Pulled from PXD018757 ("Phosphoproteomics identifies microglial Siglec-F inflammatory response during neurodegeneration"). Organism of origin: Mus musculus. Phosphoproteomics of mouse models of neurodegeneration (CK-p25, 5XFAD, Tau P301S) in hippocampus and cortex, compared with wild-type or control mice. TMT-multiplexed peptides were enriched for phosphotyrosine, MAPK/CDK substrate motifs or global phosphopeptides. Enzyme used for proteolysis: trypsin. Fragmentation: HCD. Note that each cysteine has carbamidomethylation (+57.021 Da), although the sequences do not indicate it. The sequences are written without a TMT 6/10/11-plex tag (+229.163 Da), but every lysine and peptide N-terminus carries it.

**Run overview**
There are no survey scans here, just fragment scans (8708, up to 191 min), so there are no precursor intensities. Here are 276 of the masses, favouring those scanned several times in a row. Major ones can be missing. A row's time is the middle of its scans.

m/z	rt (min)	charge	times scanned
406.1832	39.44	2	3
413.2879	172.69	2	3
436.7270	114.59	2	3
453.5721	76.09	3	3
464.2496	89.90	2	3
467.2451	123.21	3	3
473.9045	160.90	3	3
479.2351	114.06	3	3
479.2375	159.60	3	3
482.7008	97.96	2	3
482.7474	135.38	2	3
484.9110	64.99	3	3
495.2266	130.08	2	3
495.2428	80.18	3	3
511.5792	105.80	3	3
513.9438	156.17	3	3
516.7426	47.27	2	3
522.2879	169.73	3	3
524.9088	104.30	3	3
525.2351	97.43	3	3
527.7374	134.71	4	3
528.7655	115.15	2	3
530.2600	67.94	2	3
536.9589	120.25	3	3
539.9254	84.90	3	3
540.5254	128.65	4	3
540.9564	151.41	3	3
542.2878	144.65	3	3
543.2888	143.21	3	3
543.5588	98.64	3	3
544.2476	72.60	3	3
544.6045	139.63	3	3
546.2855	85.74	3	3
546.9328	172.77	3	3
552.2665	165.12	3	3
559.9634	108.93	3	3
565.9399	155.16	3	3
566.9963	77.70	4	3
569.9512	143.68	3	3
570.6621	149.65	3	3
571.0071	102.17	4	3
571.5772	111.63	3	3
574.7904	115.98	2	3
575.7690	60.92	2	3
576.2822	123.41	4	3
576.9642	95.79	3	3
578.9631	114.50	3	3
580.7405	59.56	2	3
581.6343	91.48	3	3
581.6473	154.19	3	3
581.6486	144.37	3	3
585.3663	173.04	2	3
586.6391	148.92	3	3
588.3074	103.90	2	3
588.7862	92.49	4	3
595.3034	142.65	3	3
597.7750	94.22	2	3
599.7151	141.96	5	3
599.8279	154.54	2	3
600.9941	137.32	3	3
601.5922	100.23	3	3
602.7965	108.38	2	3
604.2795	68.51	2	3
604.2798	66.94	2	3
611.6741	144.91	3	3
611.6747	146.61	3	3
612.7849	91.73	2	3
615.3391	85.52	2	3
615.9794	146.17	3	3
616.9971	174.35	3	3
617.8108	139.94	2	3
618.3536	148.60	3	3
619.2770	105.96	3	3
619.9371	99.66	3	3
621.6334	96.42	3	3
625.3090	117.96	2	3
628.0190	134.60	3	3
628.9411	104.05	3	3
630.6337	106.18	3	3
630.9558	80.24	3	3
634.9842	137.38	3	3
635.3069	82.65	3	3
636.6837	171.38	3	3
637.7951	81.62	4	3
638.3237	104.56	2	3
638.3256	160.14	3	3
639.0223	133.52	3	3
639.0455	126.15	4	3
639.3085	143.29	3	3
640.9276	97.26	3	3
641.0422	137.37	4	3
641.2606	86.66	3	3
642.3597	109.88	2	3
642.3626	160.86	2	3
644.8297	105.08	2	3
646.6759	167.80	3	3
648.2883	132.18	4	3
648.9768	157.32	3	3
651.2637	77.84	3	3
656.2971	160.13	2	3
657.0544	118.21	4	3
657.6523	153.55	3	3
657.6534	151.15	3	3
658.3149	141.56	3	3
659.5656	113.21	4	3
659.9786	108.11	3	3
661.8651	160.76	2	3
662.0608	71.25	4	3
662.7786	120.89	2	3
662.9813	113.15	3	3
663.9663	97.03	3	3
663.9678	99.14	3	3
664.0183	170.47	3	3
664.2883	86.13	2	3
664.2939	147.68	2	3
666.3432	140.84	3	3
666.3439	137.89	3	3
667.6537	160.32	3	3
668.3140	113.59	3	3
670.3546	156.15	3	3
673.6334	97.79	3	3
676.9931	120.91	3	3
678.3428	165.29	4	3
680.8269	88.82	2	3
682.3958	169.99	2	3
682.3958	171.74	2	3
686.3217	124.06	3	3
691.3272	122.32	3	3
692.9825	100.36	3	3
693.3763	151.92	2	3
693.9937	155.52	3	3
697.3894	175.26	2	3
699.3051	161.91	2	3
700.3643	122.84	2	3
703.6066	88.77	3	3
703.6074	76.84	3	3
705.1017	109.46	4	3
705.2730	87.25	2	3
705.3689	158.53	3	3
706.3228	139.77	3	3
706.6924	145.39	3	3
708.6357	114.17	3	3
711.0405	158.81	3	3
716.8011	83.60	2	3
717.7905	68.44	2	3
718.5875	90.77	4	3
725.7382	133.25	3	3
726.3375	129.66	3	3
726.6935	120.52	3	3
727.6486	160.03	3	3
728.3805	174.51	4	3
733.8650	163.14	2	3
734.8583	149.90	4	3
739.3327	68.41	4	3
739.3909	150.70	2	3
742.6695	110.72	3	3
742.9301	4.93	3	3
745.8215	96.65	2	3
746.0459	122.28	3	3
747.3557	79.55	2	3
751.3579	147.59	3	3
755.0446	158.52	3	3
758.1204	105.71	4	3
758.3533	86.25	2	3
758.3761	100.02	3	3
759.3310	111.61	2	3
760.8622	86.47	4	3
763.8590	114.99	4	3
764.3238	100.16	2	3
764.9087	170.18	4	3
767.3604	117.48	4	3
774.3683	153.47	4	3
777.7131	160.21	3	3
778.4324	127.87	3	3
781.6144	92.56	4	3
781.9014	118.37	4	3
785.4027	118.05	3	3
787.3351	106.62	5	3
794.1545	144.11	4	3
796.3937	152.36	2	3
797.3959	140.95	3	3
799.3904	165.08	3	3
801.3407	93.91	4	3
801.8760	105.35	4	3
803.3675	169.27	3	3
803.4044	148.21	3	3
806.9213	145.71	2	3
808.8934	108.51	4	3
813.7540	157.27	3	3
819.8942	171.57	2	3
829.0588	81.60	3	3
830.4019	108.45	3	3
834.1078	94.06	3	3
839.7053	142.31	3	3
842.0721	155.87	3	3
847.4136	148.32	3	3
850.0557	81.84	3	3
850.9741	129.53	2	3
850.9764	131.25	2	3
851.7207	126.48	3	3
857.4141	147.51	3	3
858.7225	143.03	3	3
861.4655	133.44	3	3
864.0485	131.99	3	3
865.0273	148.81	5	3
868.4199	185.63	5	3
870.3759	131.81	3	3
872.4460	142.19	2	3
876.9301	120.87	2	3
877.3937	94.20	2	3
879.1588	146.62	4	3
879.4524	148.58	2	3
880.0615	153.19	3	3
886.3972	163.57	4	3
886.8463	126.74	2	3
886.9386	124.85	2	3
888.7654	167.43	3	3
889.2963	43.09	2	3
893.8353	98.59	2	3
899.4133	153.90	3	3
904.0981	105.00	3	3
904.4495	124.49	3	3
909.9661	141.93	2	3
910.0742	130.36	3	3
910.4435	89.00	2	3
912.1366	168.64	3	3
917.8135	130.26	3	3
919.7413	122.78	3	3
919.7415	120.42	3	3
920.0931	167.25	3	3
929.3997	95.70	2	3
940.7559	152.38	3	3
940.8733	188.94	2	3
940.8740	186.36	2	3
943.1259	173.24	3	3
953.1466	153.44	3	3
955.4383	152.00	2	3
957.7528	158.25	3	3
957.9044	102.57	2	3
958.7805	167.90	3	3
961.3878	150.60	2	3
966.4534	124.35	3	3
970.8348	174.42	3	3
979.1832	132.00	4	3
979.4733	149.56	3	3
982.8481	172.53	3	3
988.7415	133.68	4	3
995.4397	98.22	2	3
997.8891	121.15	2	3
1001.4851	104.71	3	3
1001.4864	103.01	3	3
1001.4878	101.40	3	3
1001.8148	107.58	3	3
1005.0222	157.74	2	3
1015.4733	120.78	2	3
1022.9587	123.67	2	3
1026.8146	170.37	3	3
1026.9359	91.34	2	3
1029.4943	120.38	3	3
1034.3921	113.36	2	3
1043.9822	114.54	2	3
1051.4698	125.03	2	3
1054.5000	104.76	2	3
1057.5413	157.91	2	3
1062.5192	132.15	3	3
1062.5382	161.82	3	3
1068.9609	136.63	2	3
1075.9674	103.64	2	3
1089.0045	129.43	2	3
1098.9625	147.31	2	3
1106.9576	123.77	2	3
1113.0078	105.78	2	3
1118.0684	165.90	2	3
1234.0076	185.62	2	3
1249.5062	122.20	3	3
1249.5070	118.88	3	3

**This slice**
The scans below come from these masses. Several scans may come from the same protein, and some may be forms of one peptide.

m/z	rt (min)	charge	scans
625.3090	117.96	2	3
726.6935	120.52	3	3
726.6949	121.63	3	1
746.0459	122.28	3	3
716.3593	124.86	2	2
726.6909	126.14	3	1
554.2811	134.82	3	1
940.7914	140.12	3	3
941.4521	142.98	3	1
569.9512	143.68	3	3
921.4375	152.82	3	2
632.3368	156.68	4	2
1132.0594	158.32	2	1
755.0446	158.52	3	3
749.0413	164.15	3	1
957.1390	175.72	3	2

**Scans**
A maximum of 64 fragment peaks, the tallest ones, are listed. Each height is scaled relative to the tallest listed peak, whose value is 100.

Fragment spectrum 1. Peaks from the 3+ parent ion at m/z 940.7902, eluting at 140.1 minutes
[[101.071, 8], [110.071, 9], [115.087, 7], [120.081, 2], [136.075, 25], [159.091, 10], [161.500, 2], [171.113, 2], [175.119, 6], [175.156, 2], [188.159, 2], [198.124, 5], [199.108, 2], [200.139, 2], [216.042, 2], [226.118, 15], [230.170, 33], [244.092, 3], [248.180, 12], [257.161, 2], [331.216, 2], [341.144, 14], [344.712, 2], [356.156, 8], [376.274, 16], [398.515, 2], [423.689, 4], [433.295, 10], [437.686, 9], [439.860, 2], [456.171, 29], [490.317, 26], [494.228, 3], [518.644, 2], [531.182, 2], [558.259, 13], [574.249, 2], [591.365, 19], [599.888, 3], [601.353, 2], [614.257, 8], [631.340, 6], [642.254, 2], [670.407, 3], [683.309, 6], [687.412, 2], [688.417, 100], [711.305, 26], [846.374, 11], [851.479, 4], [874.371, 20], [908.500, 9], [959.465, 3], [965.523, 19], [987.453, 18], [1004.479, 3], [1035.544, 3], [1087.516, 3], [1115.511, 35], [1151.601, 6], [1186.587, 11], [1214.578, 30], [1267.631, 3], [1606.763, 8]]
Assignments: 376.274 y(1) +K | 433.295 y(2) +G | 490.317 y(3) +G | 591.365 y(4) +T | 688.417 y(5) +P | 344.712 y(5)^2 | 851.479 y(6) +Y | 908.500 y(7) +G | 965.523 y(8) +G | 1151.601 y(9) +W | 1606.763 y(13) | 331.216 b(1) +T | 574.249 b(2) +Y(ph) | 711.305 b(3) +H | 356.156 b(3)^2 | 874.371 b(4) +Y | 437.686 b(4)^2 | 987.453 b(5) +L | 494.228 b(5)^2 | 1115.511 b(6) +Q | 558.259 b(6)^2 | 1214.578 b(7) +V | 670.407 y(5)-18 | 683.309 a(3) | 846.374 a(4) | 1087.516 a(6) | 1186.587 a(7) | 171.113 internal PT-28 | 198.124 internal PQ-28 | 199.108 internal PT | 226.118 internal PQ | 244.092 internal QD | 341.144 internal PQD | 456.171 internal PQDD | 642.254 internal PQDDW | 101.071 immonium Q | 110.071 immonium H | 136.075 immonium Y | 159.091 immonium W | 216.042 immonium Y(ph) | 230.170 tag ion
Top hit: TY(ph)HYLQVPQDDWGGYPTGGK
How sure: confident

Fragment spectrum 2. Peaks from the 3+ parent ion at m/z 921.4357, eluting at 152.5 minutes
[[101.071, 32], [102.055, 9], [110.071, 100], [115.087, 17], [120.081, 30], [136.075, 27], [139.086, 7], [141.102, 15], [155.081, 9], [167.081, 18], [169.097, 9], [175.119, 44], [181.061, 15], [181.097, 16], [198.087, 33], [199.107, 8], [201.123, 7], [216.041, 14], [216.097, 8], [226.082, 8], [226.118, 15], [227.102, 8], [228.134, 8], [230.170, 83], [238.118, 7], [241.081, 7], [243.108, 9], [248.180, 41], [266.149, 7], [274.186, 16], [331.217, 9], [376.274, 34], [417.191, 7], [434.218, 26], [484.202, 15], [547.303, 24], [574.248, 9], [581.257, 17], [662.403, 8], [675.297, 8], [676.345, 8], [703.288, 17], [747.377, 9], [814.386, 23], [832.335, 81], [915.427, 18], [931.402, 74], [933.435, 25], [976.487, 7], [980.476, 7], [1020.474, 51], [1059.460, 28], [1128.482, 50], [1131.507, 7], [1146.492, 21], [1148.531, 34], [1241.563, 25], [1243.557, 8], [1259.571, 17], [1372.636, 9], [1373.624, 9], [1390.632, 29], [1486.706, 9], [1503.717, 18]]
Assignments: 175.119 y(1) +R | 274.186 y(2) +V | 434.218 y(3) +C | 547.303 y(4) +I | 676.345 y(5) +E | 747.377 y(6) +A | 933.435 y(8) +GE | 1020.474 y(9) +S | 1148.531 y(10) +Q | 1390.632 y(12) +NQ | 1503.717 y(13) +I | 331.217 b(1) +T | 574.248 b(2) +Y(ph) | 703.288 b(3) +E | 832.335 b(4) +E | 931.402 b(5) +V | 1059.460 b(6) +Q | 1146.492 b(7) +S | 1259.571 b(8) +I | 1372.636 b(9) +I | 1486.706 b(10) +N | 417.191 y(3)-17 | 1131.507 y(10)-17 | 1373.624 y(12)-17 | 1128.482 b(7)-18 | 1241.563 b(8)-18 | 675.297 a(3) | 915.427 precursor-18^3 | 198.087 internal QS-18 | 201.123 internal SI | 216.097 internal QS | 228.134 internal VQ | 243.108 internal NQ | 101.071 immonium Q | 102.055 immonium E | 136.075 immonium Y | 216.041 immonium Y(ph) | 230.170 tag ion
Top hit: TY(ph)EEVQSIINQQSGEAEICVR
How sure: confident

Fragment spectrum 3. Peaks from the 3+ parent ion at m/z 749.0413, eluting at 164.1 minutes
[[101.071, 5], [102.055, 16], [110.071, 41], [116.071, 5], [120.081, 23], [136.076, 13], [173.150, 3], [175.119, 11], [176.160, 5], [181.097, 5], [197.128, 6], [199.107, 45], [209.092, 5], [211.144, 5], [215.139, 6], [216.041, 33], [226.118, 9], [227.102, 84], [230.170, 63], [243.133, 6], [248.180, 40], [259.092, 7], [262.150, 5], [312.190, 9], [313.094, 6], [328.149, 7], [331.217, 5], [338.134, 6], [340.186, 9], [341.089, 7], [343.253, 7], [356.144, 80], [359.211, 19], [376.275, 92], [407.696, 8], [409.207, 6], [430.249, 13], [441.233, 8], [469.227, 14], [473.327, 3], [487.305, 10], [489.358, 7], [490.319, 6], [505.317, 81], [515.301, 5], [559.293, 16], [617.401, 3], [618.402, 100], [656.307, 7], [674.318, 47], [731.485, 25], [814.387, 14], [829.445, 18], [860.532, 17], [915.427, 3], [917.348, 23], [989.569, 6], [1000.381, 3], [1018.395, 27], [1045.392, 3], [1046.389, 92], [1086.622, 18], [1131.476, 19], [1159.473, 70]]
Assignments: 376.275 y(1) +K | 505.317 y(2) +E | 618.402 y(3) +L | 731.485 y(4) +I | 860.532 y(5) +E | 989.569 y(6) +E | 1086.622 y(7) +P | 359.211 b(1) +E | 430.249 b(2) +A | 559.293 b(3) +E | 674.318 b(4) +D | 917.348 b(5) +Y(ph) | 1046.389 b(6) +E | 1159.473 b(7) +L | 487.305 y(2)-18 | 656.307 b(4)-18 | 331.217 a(1) | 1018.395 a(6) | 1131.476 a(7) | 199.107 internal PE-28 | 209.092 internal PE-18 | 211.144 internal LP | 215.139 internal EL-28 | 227.102 internal PE | 243.133 internal EL | 259.092 internal EE | 338.134 internal PEE-18 | 340.186 internal ELP | 356.144 internal PEE | 469.227 internal ELPE | 102.055 immonium E | 136.076 immonium Y | 216.041 immonium Y(ph) | 230.170 tag ion
Top hit: EAEDY(ph)ELPEEILEK
How sure: confident

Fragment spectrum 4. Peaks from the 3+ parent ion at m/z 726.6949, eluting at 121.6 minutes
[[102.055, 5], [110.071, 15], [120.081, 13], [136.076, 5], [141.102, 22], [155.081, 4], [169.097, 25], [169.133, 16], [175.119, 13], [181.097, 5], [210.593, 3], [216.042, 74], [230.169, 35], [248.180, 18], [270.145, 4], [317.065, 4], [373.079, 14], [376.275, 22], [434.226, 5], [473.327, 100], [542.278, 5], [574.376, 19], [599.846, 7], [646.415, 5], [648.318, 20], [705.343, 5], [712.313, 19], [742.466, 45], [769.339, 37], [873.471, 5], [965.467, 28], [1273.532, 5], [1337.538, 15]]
Assignments: 376.275 y(1) +K | 473.327 y(2) +P | 574.376 y(3) +T | 742.466 y(5) +PA | 434.226 b(2) +GM(ox) | 712.313 b(4) +YD | 769.339 b(5) +G | 965.467 b(7) +PV | 1337.538 b(9) +Y(ph)E | 648.318 b(4)-64 | 705.343 b(5)-64 | 1273.532 b(9)-64 | 141.102 internal PA-28 | 155.081 internal GP | 169.097 internal PA | 270.145 internal PAT | 373.079 internal Y(ph)E | 102.055 immonium E | 136.076 immonium Y | 216.042 immonium Y(ph) | 230.169 tag ion
Top hit: GM(ox)YDGPVY(ph)EVPATPK
How sure: confident

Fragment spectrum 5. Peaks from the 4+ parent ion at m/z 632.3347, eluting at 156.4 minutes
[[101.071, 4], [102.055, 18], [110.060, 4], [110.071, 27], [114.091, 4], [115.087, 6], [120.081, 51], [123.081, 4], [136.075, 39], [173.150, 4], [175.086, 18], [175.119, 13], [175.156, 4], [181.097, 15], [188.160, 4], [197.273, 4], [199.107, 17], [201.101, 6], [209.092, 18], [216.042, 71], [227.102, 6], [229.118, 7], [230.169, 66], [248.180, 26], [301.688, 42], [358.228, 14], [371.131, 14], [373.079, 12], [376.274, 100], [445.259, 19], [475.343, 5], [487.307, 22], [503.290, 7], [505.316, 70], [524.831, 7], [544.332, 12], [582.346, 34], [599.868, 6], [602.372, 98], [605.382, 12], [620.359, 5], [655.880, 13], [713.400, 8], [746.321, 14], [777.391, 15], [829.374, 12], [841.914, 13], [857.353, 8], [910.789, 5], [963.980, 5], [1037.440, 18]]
Assignments: 376.274 y(1) +K | 505.316 y(2) +E | 602.372 y(3) +P | 301.688 y(3)^2 | 358.228 b(1) +Q | 445.259 b(2) +S | 544.332 b(3) +V | 524.831 b(5)^2 +FK | 582.346 b(6)^2 +D | 655.880 b(7)^2 +F | 777.391 b(8)^2 +Y(ph) | 841.914 b(9)^2 +E | 487.307 y(2)-18 | 713.400 y(4)-18 | 199.107 internal EP-28 | 209.092 internal EP-18 | 227.102 internal EP | 373.079 internal Y(ph)E | 620.359 internal FKD | 101.071 immonium Q | 102.055 immonium E | 120.081 immonium F | 136.075 immonium Y | 216.042 immonium Y(ph) | 230.169 tag ion
Top hit: QSVFKDFY(ph)ELEPEK
How sure: confident

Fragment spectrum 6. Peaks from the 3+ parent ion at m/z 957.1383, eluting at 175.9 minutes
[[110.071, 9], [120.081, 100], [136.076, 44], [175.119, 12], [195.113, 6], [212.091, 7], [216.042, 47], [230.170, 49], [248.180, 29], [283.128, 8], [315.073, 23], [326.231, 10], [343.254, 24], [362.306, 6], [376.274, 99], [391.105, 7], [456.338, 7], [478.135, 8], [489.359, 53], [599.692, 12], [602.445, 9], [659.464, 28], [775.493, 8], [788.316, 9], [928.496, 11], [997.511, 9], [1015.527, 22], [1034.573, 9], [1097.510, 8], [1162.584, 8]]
Assignments: 376.274 y(1) +K | 489.359 y(2) +I | 602.445 y(3) +L | 659.464 y(4) +G | 343.254 b(1) +I | 456.338 b(2) +I | 928.496 b(6) | 1015.527 b(7) +S | 1162.584 b(8) +F | 997.511 b(7)-18 | 120.081 immonium F | 136.076 immonium Y | 216.042 immonium Y(ph) | 230.170 tag ion
Top hit: IINDDQSFYADVY(ph)LEDGLIK
How sure: possible
Close rivals: IINDDQSFY(ph)ADVYLEDGLIK, unlikely

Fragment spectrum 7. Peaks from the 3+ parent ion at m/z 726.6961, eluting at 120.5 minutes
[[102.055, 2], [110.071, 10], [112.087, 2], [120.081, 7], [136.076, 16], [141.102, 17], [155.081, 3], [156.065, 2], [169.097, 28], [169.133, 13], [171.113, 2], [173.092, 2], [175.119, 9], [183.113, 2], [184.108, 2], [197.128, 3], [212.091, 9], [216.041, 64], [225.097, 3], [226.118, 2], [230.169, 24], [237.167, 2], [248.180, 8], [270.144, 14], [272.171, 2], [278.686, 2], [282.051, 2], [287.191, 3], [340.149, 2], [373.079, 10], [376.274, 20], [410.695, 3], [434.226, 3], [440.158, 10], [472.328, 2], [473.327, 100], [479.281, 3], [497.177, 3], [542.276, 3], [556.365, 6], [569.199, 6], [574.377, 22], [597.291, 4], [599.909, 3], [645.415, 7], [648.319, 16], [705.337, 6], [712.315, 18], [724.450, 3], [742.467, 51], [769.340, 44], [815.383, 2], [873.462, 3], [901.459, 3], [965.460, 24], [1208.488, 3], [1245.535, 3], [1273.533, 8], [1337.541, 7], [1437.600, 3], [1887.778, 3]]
Same precursor as scan 4. Shared peaks include that scan's b(4), b(5), b(7), b(9), y(1), y(2), y(3) and y(5).
Assignments: 376.274 y(1) +K | 473.327 y(2) +P | 237.167 y(2)^2 | 574.377 y(3) +T | 645.415 y(4) +A | 742.467 y(5) +P | 287.191 b(1) +G | 434.226 b(2) +M(ox) | 597.291 b(3) +Y | 712.315 b(4) +D | 769.340 b(5) +G | 965.460 b(7) +PV | 1208.488 b(8) +Y(ph) | 1337.541 b(9) +E | 556.365 y(3)-18 | 278.686 y(3)-18^2 | 724.450 y(5)-18 | 648.319 y(9)-17^2 | 705.337 b(5)-64 | 901.459 b(7)-64 | 1273.533 b(9)-64 | 141.102 internal PA-28 | 155.081 internal GP | 169.097 internal PA | 169.133 internal PV-28 | 173.092 internal AT | 197.128 internal PV | 270.144 internal PAT | 373.079 internal Y(ph)E | 440.158 internal PVY(ph) | 497.177 internal GPVY(ph) | 569.199 internal PVY(ph)E | 102.055 immonium E | 136.076 immonium Y | 216.041 immonium Y(ph) | 230.169 tag ion
Top hit: GM(ox)YDGPVY(ph)EVPATPK
How sure: confident

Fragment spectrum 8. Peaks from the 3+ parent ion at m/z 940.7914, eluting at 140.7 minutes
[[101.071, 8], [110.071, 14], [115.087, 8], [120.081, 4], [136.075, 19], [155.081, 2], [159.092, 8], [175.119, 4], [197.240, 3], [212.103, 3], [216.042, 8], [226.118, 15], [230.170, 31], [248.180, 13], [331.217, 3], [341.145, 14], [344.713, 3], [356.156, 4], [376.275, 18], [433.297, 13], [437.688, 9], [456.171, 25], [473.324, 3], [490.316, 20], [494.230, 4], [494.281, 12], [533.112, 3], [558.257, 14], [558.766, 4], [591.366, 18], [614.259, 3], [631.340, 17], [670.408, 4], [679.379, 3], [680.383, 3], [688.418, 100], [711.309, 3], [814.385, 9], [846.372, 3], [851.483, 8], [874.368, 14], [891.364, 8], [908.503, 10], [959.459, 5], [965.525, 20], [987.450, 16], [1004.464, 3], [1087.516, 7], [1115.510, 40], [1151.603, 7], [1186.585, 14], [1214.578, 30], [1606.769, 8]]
The same precursor as scan 1. Shared peaks include that scan's y(4), y(5), y(5)^2, y(6), y(7), y(8), y(9) and y(13).
Assignments: 376.275 y(1) +K | 433.297 y(2) +G | 490.316 y(3) +G | 591.366 y(4) +T | 688.418 y(5) +P | 344.713 y(5)^2 | 851.483 y(6) +Y | 908.503 y(7) +G | 965.525 y(8) +G | 1151.603 y(9) +W | 1606.769 y(13) | 331.217 b(1) +T | 711.309 b(3) +Y(ph)H | 356.156 b(3)^2 | 874.368 b(4) +Y | 437.688 b(4)^2 | 987.450 b(5) +L | 494.230 b(5)^2 | 1115.510 b(6) +Q | 558.257 b(6)^2 | 1214.578 b(7) +V | 670.408 y(5)-18 | 846.372 a(4) | 959.459 a(5) | 1087.516 a(6) | 1186.585 a(7) | 226.118 internal PQ | 341.145 internal PQD | 456.171 internal PQDD | 101.071 immonium Q | 110.071 immonium H | 136.075 immonium Y | 159.092 immonium W | 216.042 immonium Y(ph) | 230.170 tag ion
Top hit: TY(ph)HYLQVPQDDWGGYPTGGK
How sure: possible
Close rivals: TYHY(ph)LQVPQDDWGGYPTGGK, possible

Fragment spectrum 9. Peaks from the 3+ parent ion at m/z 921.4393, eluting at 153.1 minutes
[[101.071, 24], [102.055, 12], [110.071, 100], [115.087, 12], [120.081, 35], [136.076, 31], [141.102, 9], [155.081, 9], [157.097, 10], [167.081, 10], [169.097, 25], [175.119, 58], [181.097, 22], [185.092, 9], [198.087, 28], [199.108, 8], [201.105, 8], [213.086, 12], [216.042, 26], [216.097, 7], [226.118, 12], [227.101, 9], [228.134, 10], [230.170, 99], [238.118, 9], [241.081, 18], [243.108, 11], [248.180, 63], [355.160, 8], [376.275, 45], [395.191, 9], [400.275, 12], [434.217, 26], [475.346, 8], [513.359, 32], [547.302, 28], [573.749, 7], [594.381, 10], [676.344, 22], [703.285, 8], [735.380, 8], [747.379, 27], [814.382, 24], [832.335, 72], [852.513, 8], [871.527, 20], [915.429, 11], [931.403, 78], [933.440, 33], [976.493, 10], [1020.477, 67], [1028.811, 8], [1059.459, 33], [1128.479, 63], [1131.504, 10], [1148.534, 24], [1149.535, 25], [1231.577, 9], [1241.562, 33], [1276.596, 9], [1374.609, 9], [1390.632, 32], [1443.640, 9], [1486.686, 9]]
The same precursor as scan 2. Shared peaks include scan 2's y(3), y(4), y(5), y(6), y(8), y(9), y(10) and y(12).
Assignments: 175.119 y(1) +R | 434.217 y(3) +CV | 547.302 y(4) +I | 676.344 y(5) +E | 747.379 y(6) +A | 933.440 y(8) +GE | 1020.477 y(9) +S | 1148.534 y(10) +Q | 1276.596 y(11) +Q | 1390.632 y(12) +N | 703.285 b(3) +TY(ph)E | 832.335 b(4) +E | 931.403 b(5) +V | 1059.459 b(6) +Q | 1486.686 b(10) | 1131.504 y(10)-17 | 1128.479 b(7)-18 | 1241.562 b(8)-18 | 915.429 precursor-18^3 | 198.087 internal QS-18 | 216.097 internal QS | 228.134 internal VQ | 243.108 internal NQ | 101.071 immonium Q | 102.055 immonium E | 136.076 immonium Y | 216.042 immonium Y(ph) | 230.170 tag ion | 1149.535 y(10) isotope
Top hit: TY(ph)EEVQSIINQQSGEAEICVR
How sure: confident

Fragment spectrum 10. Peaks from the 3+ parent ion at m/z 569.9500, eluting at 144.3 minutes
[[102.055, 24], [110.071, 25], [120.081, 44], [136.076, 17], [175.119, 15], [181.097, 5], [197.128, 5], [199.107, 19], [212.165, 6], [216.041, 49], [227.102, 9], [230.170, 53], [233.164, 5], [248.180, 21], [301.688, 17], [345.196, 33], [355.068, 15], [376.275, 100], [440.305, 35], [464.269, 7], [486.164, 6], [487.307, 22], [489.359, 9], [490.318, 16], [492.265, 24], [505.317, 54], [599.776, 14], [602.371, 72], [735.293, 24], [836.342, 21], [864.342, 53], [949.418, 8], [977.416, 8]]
Relative to scan 5, the neutral mass is about 818.48 Da lighter. Shared peaks include that scan's y(1), y(2), y(3) and y(3)^2.
Assignments: 376.275 y(1) +K | 505.317 y(2) +E | 602.371 y(3) +P | 301.688 y(3)^2 | 345.196 b(1) +D | 492.265 b(2) +F | 735.293 b(3) +Y(ph) | 864.342 b(4) +E | 977.416 b(5) +L | 487.307 y(2)-18 | 599.776 y(7)-18^2 | 464.269 a(2) | 836.342 a(4) | 949.418 a(5) | 199.107 internal EP-28 | 227.102 internal EP | 486.164 internal Y(ph)EL | 102.055 immonium E | 120.081 immonium F | 136.076 immonium Y | 216.041 immonium Y(ph) | 230.170 tag ion
Top hit: DFY(ph)ELEPEK
How sure: confident

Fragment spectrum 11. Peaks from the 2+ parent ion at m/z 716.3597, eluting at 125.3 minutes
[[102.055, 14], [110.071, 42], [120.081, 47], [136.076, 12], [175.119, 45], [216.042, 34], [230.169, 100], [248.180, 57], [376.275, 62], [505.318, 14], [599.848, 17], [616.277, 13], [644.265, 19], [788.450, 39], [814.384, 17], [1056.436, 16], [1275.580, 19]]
Assignments: 376.275 y(1) +K | 505.318 y(2) +E | 788.450 y(4) +PW | 644.265 b(3) +Y(ph)GN | 1056.436 b(6) +PWE | 102.055 immonium E | 136.076 immonium Y | 216.042 immonium Y(ph) | 230.169 tag ion
Top hit: Y(ph)GNPWEK
How sure: confident

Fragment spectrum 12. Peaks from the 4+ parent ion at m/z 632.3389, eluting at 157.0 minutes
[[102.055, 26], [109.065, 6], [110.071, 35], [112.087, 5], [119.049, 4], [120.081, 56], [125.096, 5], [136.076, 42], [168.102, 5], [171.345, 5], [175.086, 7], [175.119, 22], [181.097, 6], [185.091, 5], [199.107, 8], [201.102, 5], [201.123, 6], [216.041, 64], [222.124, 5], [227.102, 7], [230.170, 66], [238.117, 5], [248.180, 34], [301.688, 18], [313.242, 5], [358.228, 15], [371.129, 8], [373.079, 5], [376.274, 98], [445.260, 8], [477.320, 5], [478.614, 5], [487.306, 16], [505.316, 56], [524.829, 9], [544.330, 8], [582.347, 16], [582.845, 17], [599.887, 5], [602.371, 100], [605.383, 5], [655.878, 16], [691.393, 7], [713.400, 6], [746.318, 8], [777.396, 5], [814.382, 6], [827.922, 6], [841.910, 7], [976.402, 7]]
Same precursor as scan 5. Shared peaks include scan 5's b(6)^2, b(7)^2, b(8)^2, b(9)^2, y(1), y(2), y(3) and y(3)^2.
Assignments: 376.274 y(1) +K | 505.316 y(2) +E | 602.371 y(3) +P | 301.688 y(3)^2 | 358.228 b(1) +Q | 445.260 b(2) +S | 544.330 b(3) +V | 691.393 b(4) +F | 524.829 b(5)^2 +K | 582.347 b(6)^2 +D | 655.878 b(7)^2 +F | 777.396 b(8)^2 +Y(ph) | 841.910 b(9)^2 +E | 487.306 y(2)-18 | 713.400 y(4)-18 | 199.107 internal EP-28 | 227.102 internal EP | 373.079 internal Y(ph)E | 102.055 immonium E | 120.081 immonium F | 136.076 immonium Y | 216.041 immonium Y(ph) | 230.170 tag ion | 582.845 b(6)^2 isotope
Top hit: QSVFKDFY(ph)ELEPEK
How sure: confident

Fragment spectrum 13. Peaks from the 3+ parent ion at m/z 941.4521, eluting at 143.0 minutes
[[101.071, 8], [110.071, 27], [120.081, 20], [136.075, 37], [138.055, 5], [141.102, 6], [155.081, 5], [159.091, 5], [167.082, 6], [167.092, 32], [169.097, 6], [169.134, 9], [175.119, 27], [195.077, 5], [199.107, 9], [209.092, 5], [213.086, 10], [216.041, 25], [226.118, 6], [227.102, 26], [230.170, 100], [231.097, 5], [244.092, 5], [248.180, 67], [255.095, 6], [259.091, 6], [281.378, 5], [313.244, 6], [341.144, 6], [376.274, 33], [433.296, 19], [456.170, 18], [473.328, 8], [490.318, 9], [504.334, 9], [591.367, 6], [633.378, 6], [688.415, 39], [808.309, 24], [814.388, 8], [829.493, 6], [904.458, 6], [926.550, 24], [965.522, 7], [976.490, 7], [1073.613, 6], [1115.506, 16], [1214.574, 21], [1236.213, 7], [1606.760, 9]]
Assignments: 376.274 y(1) +K | 433.296 y(2) +G | 490.318 y(3) +G | 591.367 y(4) +T | 688.415 y(5) +P | 965.522 y(8) +GGY | 1606.760 y(13) | 1115.506 b(6) | 1214.574 b(7) +V | 341.144 internal PQD | 456.170 internal PQDD | 101.071 immonium Q | 110.071 immonium H | 136.075 immonium Y | 159.091 immonium W | 216.041 immonium Y(ph) | 230.170 tag ion
Top hit: TYHY(ph)LQVPQDDWGGYPTGGK selected as M+2
How sure: possible
Close rivals: TY(ph)HYLQVPQDDWGGYPTGGK selected as M+2, possible

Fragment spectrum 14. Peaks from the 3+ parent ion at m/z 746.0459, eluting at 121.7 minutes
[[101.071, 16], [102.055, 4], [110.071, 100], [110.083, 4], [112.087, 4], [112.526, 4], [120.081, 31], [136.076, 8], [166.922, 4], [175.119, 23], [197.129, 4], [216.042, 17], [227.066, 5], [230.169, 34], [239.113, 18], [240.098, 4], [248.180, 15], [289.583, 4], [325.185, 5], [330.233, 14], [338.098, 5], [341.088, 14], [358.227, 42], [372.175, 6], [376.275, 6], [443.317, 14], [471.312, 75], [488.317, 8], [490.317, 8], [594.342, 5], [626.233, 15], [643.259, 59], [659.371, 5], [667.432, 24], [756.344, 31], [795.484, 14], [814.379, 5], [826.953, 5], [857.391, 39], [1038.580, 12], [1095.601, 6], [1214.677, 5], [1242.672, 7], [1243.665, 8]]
Assignments: 175.119 y(1) +R | 643.259 y(4) +PY(ph)Q | 756.344 y(5) +L | 857.391 y(6) +T | 358.227 b(1) +Q | 471.312 b(2) +L | 667.432 b(4) +PV | 795.484 b(5) +Q | 1038.580 b(7) +QD | 1095.601 b(8) +G | 1242.672 b(9) +F | 626.233 y(4)-17 | 330.233 a(1) | 443.317 a(2) | 1214.677 a(9) | 197.129 internal PV | 239.113 internal HT | 325.185 internal PVQ | 341.088 internal PY(ph) | 101.071 immonium Q | 110.071 immonium H | 112.087 immonium R-17 | 120.081 immonium F | 136.076 immonium Y | 216.042 immonium Y(ph) | 230.169 tag ion | 1243.665 b(9) isotope
Top hit: QLPVQQDGFHTLPY(ph)QR
How sure: confident

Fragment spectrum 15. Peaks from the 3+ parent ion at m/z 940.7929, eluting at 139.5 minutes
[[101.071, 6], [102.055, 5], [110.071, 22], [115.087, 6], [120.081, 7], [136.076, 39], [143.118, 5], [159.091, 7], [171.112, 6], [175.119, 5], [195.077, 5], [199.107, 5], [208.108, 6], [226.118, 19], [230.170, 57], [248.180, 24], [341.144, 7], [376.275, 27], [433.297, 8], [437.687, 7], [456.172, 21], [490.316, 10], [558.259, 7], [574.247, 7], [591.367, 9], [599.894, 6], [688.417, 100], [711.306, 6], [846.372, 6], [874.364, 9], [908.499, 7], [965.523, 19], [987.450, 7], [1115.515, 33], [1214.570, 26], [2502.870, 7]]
Same precursor as scan 1. The peaks in common include that scan's b(7), y(1), y(2), y(3), y(4), y(5), y(7) and y(8).
Assignments: 376.275 y(1) +K | 433.297 y(2) +G | 490.316 y(3) +G | 591.367 y(4) +T | 688.417 y(5) +P | 908.499 y(7) +GY | 965.523 y(8) +G | 574.247 b(2) +TY(ph) | 711.306 b(3) +H | 874.364 b(4) +Y | 437.687 b(4)^2 | 987.450 b(5) +L | 1115.515 b(6) +Q | 558.259 b(6)^2 | 1214.570 b(7) +V | 846.372 a(4) | 171.112 internal PT-28 | 199.107 internal PT | 226.118 internal PQ | 341.144 internal PQD | 456.172 internal PQDD | 101.071 immonium Q | 110.071 immonium H | 136.076 immonium Y | 159.091 immonium W | 230.170 tag ion
Top hit: TY(ph)HYLQVPQDDWGGYPTGGK
How sure: confident

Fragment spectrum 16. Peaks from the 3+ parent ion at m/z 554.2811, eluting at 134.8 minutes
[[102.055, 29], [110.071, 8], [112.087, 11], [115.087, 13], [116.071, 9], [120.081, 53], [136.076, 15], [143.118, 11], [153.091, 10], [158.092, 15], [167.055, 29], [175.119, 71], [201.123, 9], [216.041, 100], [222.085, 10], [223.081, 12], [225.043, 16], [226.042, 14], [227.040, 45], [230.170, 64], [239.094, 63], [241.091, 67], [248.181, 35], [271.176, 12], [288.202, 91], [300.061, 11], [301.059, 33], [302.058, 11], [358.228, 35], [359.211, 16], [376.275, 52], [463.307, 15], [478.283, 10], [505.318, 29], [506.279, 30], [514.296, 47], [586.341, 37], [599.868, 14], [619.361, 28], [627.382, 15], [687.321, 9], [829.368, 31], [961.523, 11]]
Assignments: 175.119 y(1) +R | 288.202 y(2) +L | 514.296 y(4) +PE | 627.382 y(5) +L | 359.211 b(1) +E | 506.279 b(2) +F | 687.321 b(8)^2 | 158.092 y(1)-17 | 271.176 y(2)-17 | 478.283 a(2) | 102.055 immonium E | 112.087 immonium R-17 | 120.081 immonium F | 136.076 immonium Y | 216.041 immonium Y(ph) | 230.170 tag ion
Top hit: EFY(ph)ERLPELR
How sure: confident

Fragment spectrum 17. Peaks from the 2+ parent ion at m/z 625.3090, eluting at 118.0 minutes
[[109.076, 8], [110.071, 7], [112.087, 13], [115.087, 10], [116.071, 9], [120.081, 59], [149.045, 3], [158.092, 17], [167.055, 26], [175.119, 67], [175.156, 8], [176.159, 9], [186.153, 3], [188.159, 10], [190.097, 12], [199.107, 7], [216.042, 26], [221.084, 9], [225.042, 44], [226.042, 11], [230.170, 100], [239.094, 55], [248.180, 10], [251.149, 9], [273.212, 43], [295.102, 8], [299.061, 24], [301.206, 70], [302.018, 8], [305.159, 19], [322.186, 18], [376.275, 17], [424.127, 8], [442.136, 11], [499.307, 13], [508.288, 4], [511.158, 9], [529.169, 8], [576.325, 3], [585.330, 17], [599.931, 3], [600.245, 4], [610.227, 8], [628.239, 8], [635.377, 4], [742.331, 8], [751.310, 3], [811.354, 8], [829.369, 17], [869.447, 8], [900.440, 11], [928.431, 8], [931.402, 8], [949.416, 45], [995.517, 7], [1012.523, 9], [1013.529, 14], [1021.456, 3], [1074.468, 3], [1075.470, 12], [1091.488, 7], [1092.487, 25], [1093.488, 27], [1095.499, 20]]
Assignments: 175.119 y(1) +R | 322.186 y(2) +F | 508.288 y(4) +SV | 751.310 y(5) +Y(ph) | 949.416 y(7) +PT | 301.206 b(1) +A | 499.307 b(3) +PT | 742.331 b(4) +Y(ph) | 829.369 b(5) +S | 928.431 b(6) +V | 158.092 y(1)-17 | 305.159 y(2)-17 | 931.402 y(7)-18 | 811.354 b(5)-18 | 273.212 a(1) | 900.440 a(6) | 576.325 precursor-98^2 | 424.127 internal PTY(ph)-18 | 442.136 internal PTY(ph) | 529.169 internal PTY(ph)S | 628.239 internal PTY(ph)SV | 112.087 immonium R-17 | 120.081 immonium F | 216.042 immonium Y(ph) | 230.170 tag ion
Top hit: APTY(ph)SVFR
How sure: probable

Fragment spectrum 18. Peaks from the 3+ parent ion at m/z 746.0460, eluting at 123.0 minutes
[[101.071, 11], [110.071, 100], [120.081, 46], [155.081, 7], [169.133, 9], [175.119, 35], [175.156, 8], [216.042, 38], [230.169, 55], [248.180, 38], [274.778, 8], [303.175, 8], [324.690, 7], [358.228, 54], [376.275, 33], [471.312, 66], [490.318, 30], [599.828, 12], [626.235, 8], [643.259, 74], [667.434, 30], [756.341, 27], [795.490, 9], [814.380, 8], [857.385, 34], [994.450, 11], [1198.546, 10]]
Same precursor as scan 14. Recurring here: that scan's b(1), b(2), b(4), b(5), y(1), y(4), y(5) and y(6).
Assignments: 175.119 y(1) +R | 303.175 y(2) +Q | 643.259 y(4) +PY(ph) | 756.341 y(5) +L | 857.385 y(6) +T | 994.450 y(7) +H | 1198.546 y(9) +GF | 358.228 b(1) +Q | 471.312 b(2) +L | 667.434 b(4) +PV | 795.490 b(5) +Q | 626.235 y(4)-17 | 101.071 immonium Q | 110.071 immonium H | 120.081 immonium F | 216.042 immonium Y(ph) | 230.169 tag ion
Top hit: QLPVQQDGFHTLPY(ph)QR
How sure: confident

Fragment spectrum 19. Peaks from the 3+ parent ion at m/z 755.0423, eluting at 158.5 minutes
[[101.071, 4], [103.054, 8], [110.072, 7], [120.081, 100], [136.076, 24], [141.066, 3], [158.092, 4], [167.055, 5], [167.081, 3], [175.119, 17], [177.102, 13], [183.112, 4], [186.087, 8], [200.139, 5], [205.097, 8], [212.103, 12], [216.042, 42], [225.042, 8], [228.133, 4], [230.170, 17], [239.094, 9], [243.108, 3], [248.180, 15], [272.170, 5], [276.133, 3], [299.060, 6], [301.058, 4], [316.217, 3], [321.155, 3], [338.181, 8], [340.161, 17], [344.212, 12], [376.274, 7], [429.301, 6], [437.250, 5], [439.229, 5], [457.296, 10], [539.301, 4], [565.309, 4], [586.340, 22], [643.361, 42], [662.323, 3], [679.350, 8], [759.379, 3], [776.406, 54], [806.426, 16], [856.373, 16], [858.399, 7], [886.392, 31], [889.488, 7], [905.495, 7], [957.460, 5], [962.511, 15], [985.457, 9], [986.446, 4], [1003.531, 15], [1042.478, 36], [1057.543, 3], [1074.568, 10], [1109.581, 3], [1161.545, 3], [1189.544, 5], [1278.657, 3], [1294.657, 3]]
Assignments: 175.119 y(1) +R | 338.181 y(2) +Y | 437.250 y(3) +V | 565.309 y(4) +Q | 679.350 y(5) +N | 776.406 y(6) +P | 889.488 y(7) +L | 1003.531 y(8) +N | 1074.568 y(9) +A | 1278.657 y(11) +GF | 344.212 b(1) +N | 457.296 b(2) +L | 586.340 b(3) +E | 643.361 b(4) +G | 886.392 b(5) +Y(ph) | 985.457 b(6) +V | 1042.478 b(7) +G | 1189.544 b(8) +F | 158.092 y(1)-17 | 321.155 y(2)-17 | 662.323 y(5)-17 | 759.379 y(6)-17 | 1057.543 y(9)-17 | 316.217 a(1) | 429.301 a(2) | 858.399 a(5) | 957.460 a(6) | 1161.545 a(8) | 177.102 internal GF-28 | 186.087 internal AN | 200.139 internal NL-28 | 205.097 internal GF | 212.103 internal PN | 228.133 internal NL | 243.108 internal NQ | 276.133 internal GFA | 301.058 internal GY(ph) | 340.161 internal PNQ | 439.229 internal NLPN | 101.071 immonium Q | 120.081 immonium F | 136.076 immonium Y | 216.042 immonium Y(ph) | 230.170 tag ion
Top hit: NLEGY(ph)VGFANLPNQVYR
How sure: confident

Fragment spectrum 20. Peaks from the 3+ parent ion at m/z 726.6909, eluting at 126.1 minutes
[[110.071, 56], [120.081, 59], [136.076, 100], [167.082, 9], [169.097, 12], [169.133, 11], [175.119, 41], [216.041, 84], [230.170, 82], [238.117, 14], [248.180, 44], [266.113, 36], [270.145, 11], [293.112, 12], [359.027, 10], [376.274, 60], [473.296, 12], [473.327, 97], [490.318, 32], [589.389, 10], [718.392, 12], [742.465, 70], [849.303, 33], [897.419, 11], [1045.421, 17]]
The same precursor as scan 4, but 5 min later. A modification may sit on another residue here, which would move the fragments between the two sites. Shared peaks include scan 4's y(1), y(2) and y(5).
Assignments: 376.274 y(1) +K | 473.327 y(2) +P | 742.465 y(5) +PAT | 849.303 b(5) | 1045.421 b(7) +PV | 169.097 internal PA | 270.145 internal PAT | 293.112 internal YE | 136.076 immonium Y | 216.041 immonium Y(ph) | 230.170 tag ion
Top hit: GM(ox)Y(ph)DGPVYEVPATPK
How sure: probable

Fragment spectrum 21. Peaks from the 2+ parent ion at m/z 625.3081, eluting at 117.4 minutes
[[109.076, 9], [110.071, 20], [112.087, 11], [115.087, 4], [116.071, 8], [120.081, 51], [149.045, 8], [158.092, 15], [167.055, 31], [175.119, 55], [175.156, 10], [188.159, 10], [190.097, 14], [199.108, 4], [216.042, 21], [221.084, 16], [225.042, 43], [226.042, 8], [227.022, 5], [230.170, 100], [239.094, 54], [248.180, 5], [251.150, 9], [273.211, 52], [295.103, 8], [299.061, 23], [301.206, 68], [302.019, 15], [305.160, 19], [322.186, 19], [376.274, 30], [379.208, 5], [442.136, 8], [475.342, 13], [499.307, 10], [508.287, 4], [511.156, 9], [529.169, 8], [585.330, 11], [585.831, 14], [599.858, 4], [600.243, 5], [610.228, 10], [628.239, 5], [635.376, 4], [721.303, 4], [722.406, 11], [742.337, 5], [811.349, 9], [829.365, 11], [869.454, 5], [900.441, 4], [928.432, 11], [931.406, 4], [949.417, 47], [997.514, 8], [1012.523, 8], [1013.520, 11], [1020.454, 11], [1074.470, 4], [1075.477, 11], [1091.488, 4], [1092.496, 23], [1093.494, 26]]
The same precursor as scan 17. Shared peaks include that scan's b(3), b(4), b(5), b(6), y(1), y(2), y(4) and y(7).
Assignments: 175.119 y(1) +R | 322.186 y(2) +F | 508.287 y(4) +SV | 949.417 y(7) +PTY(ph) | 301.206 b(1) +A | 499.307 b(3) +PT | 742.337 b(4) +Y(ph) | 829.365 b(5) +S | 928.432 b(6) +V | 158.092 y(1)-17 | 305.160 y(2)-17 | 931.406 y(7)-18 | 273.211 a(1) | 900.441 a(6) | 442.136 internal PTY(ph) | 529.169 internal PTY(ph)S | 628.239 internal PTY(ph)SV | 112.087 immonium R-17 | 120.081 immonium F | 216.042 immonium Y(ph) | 230.170 tag ion
Top hit: APTY(ph)SVFR
How sure: probable

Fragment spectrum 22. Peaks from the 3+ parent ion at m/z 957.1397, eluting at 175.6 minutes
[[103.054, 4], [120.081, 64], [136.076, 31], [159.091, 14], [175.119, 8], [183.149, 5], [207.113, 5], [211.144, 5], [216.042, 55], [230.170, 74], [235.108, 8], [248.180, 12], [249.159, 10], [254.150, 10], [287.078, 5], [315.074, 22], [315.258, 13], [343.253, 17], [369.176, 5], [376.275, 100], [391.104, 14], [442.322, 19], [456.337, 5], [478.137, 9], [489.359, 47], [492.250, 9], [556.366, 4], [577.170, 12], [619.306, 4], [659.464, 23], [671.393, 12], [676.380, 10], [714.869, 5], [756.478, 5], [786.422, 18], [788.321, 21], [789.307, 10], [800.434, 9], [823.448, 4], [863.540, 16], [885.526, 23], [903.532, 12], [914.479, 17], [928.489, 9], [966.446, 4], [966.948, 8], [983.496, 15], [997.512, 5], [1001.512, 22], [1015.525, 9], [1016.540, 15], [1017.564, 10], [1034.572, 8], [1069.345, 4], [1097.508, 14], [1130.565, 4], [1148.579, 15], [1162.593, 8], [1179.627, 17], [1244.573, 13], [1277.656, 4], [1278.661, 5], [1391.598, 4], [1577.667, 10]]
Assignments: 376.275 y(1) +K | 489.359 y(2) +I | 659.464 y(4) +GL | 903.532 y(6) +ED | 343.253 b(1) +I | 456.337 b(2) +I | 800.434 b(5) +NDD | 928.489 b(6) +Q | 1015.525 b(7) +S | 1162.593 b(8) +F | 756.478 y(5)-18 | 885.526 y(6)-18 | 997.512 b(7)-18 | 315.258 a(1) | 120.081 immonium F | 136.076 immonium Y | 216.042 immonium Y(ph) | 230.170 tag ion
Top hit: IINDDQSFYADVY(ph)LEDGLIK
How sure: possible
Close rivals: IINDDQSFY(ph)ADVYLEDGLIK, possible

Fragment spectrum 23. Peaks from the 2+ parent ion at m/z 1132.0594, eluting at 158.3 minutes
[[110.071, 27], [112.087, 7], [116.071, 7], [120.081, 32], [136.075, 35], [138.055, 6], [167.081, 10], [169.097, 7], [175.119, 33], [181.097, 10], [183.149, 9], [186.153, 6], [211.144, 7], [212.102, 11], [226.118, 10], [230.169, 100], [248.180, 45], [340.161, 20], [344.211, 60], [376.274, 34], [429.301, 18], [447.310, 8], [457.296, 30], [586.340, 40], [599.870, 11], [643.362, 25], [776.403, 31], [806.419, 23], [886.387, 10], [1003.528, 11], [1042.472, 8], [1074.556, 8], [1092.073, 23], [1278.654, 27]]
The same neutral mass as scan 19, at another charge and at about the same time. Recurring here: scan 19's b(4), b(5), b(7), y(1), y(6), y(8), y(9) and y(11).
Assignments: 175.119 y(1) +R | 776.403 y(6) | 1003.528 y(8) +NL | 1074.556 y(9) +A | 1278.654 y(11) +GF | 344.211 b(1) +N | 457.296 b(2) +L | 586.340 b(3) +E | 643.362 b(4) +G | 886.387 b(5) +Y(ph) | 1042.472 b(7) +VG | 429.301 a(2) | 183.149 internal LP-28 | 211.144 internal LP | 212.102 internal PN | 340.161 internal PNQ | 112.087 immonium R-17 | 120.081 immonium F | 136.075 immonium Y | 230.169 tag ion
Top hit: NLEGY(ph)VGFANLPNQVYR
How sure: confident

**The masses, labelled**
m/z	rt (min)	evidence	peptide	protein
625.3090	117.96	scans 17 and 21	APTY(ph)SVFR	Dlgap3
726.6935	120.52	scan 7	GM(ox)YDGPVY(ph)EVPATPK	Crmp1
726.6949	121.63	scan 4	GM(ox)YDGPVY(ph)EVPATPK	Crmp1
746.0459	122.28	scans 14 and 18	QLPVQQDGFHTLPY(ph)QR	Dlgap3
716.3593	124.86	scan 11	Y(ph)GNPWEK	Pygb (or a close relative)
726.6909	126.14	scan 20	GM(ox)Y(ph)DGPVYEVPATPK	Crmp1
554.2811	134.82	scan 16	EFY(ph)ERLPELR	Pygb
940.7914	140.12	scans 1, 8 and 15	TY(ph)HYLQVPQDDWGGYPTGGK	Dlgap3
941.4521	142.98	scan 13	TYHY(ph)LQVPQDDWGGYPTGGK selected as M+2 (site uncertain)	Dlgap3
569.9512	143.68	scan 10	DFY(ph)ELEPEK	Pygb
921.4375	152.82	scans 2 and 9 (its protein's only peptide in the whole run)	TY(ph)EEVQSIINQQSGEAEICVR	Pclo (rests on one peptide)
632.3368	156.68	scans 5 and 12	QSVFKDFY(ph)ELEPEK	Pygb
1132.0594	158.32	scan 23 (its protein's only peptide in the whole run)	NLEGY(ph)VGFANLPNQVYR	Septin7 (rests on one peptide)
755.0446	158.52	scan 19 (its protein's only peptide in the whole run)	NLEGY(ph)VGFANLPNQVYR	Septin7 (rests on one peptide)
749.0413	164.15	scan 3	EAEDY(ph)ELPEEILEK	Dlgap3
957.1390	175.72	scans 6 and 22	IINDDQSFYADVY(ph)LEDGLIK (site uncertain)	Crmp1

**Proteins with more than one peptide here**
- Scans 1, 3, 8, 13, 14, 15, 17, 18 and 21: 4 peptides of Disks large-associated protein 3 (Dlgap3, Q6PFD5). These scans cover residues 129-144, 362-381, 720-727 and 817-830 of its 977 residues.
- Scans 4, 6, 7, 20 and 22: 2 peptides of Dihydropyrimidinase-related protein 1 (Crmp1, P97427). These scans cover residues 24-43 and 497-511 of its 572 residues.
- Scans 5, 10, 11, 12 and 16: 4 peptides of Glycogen phosphorylase, brain form (Pygb, Q8CI94). These scans cover residues 186-192, 466-479 and 731-740 of its 843 residues. 1 of the peptides could also come from a close relative.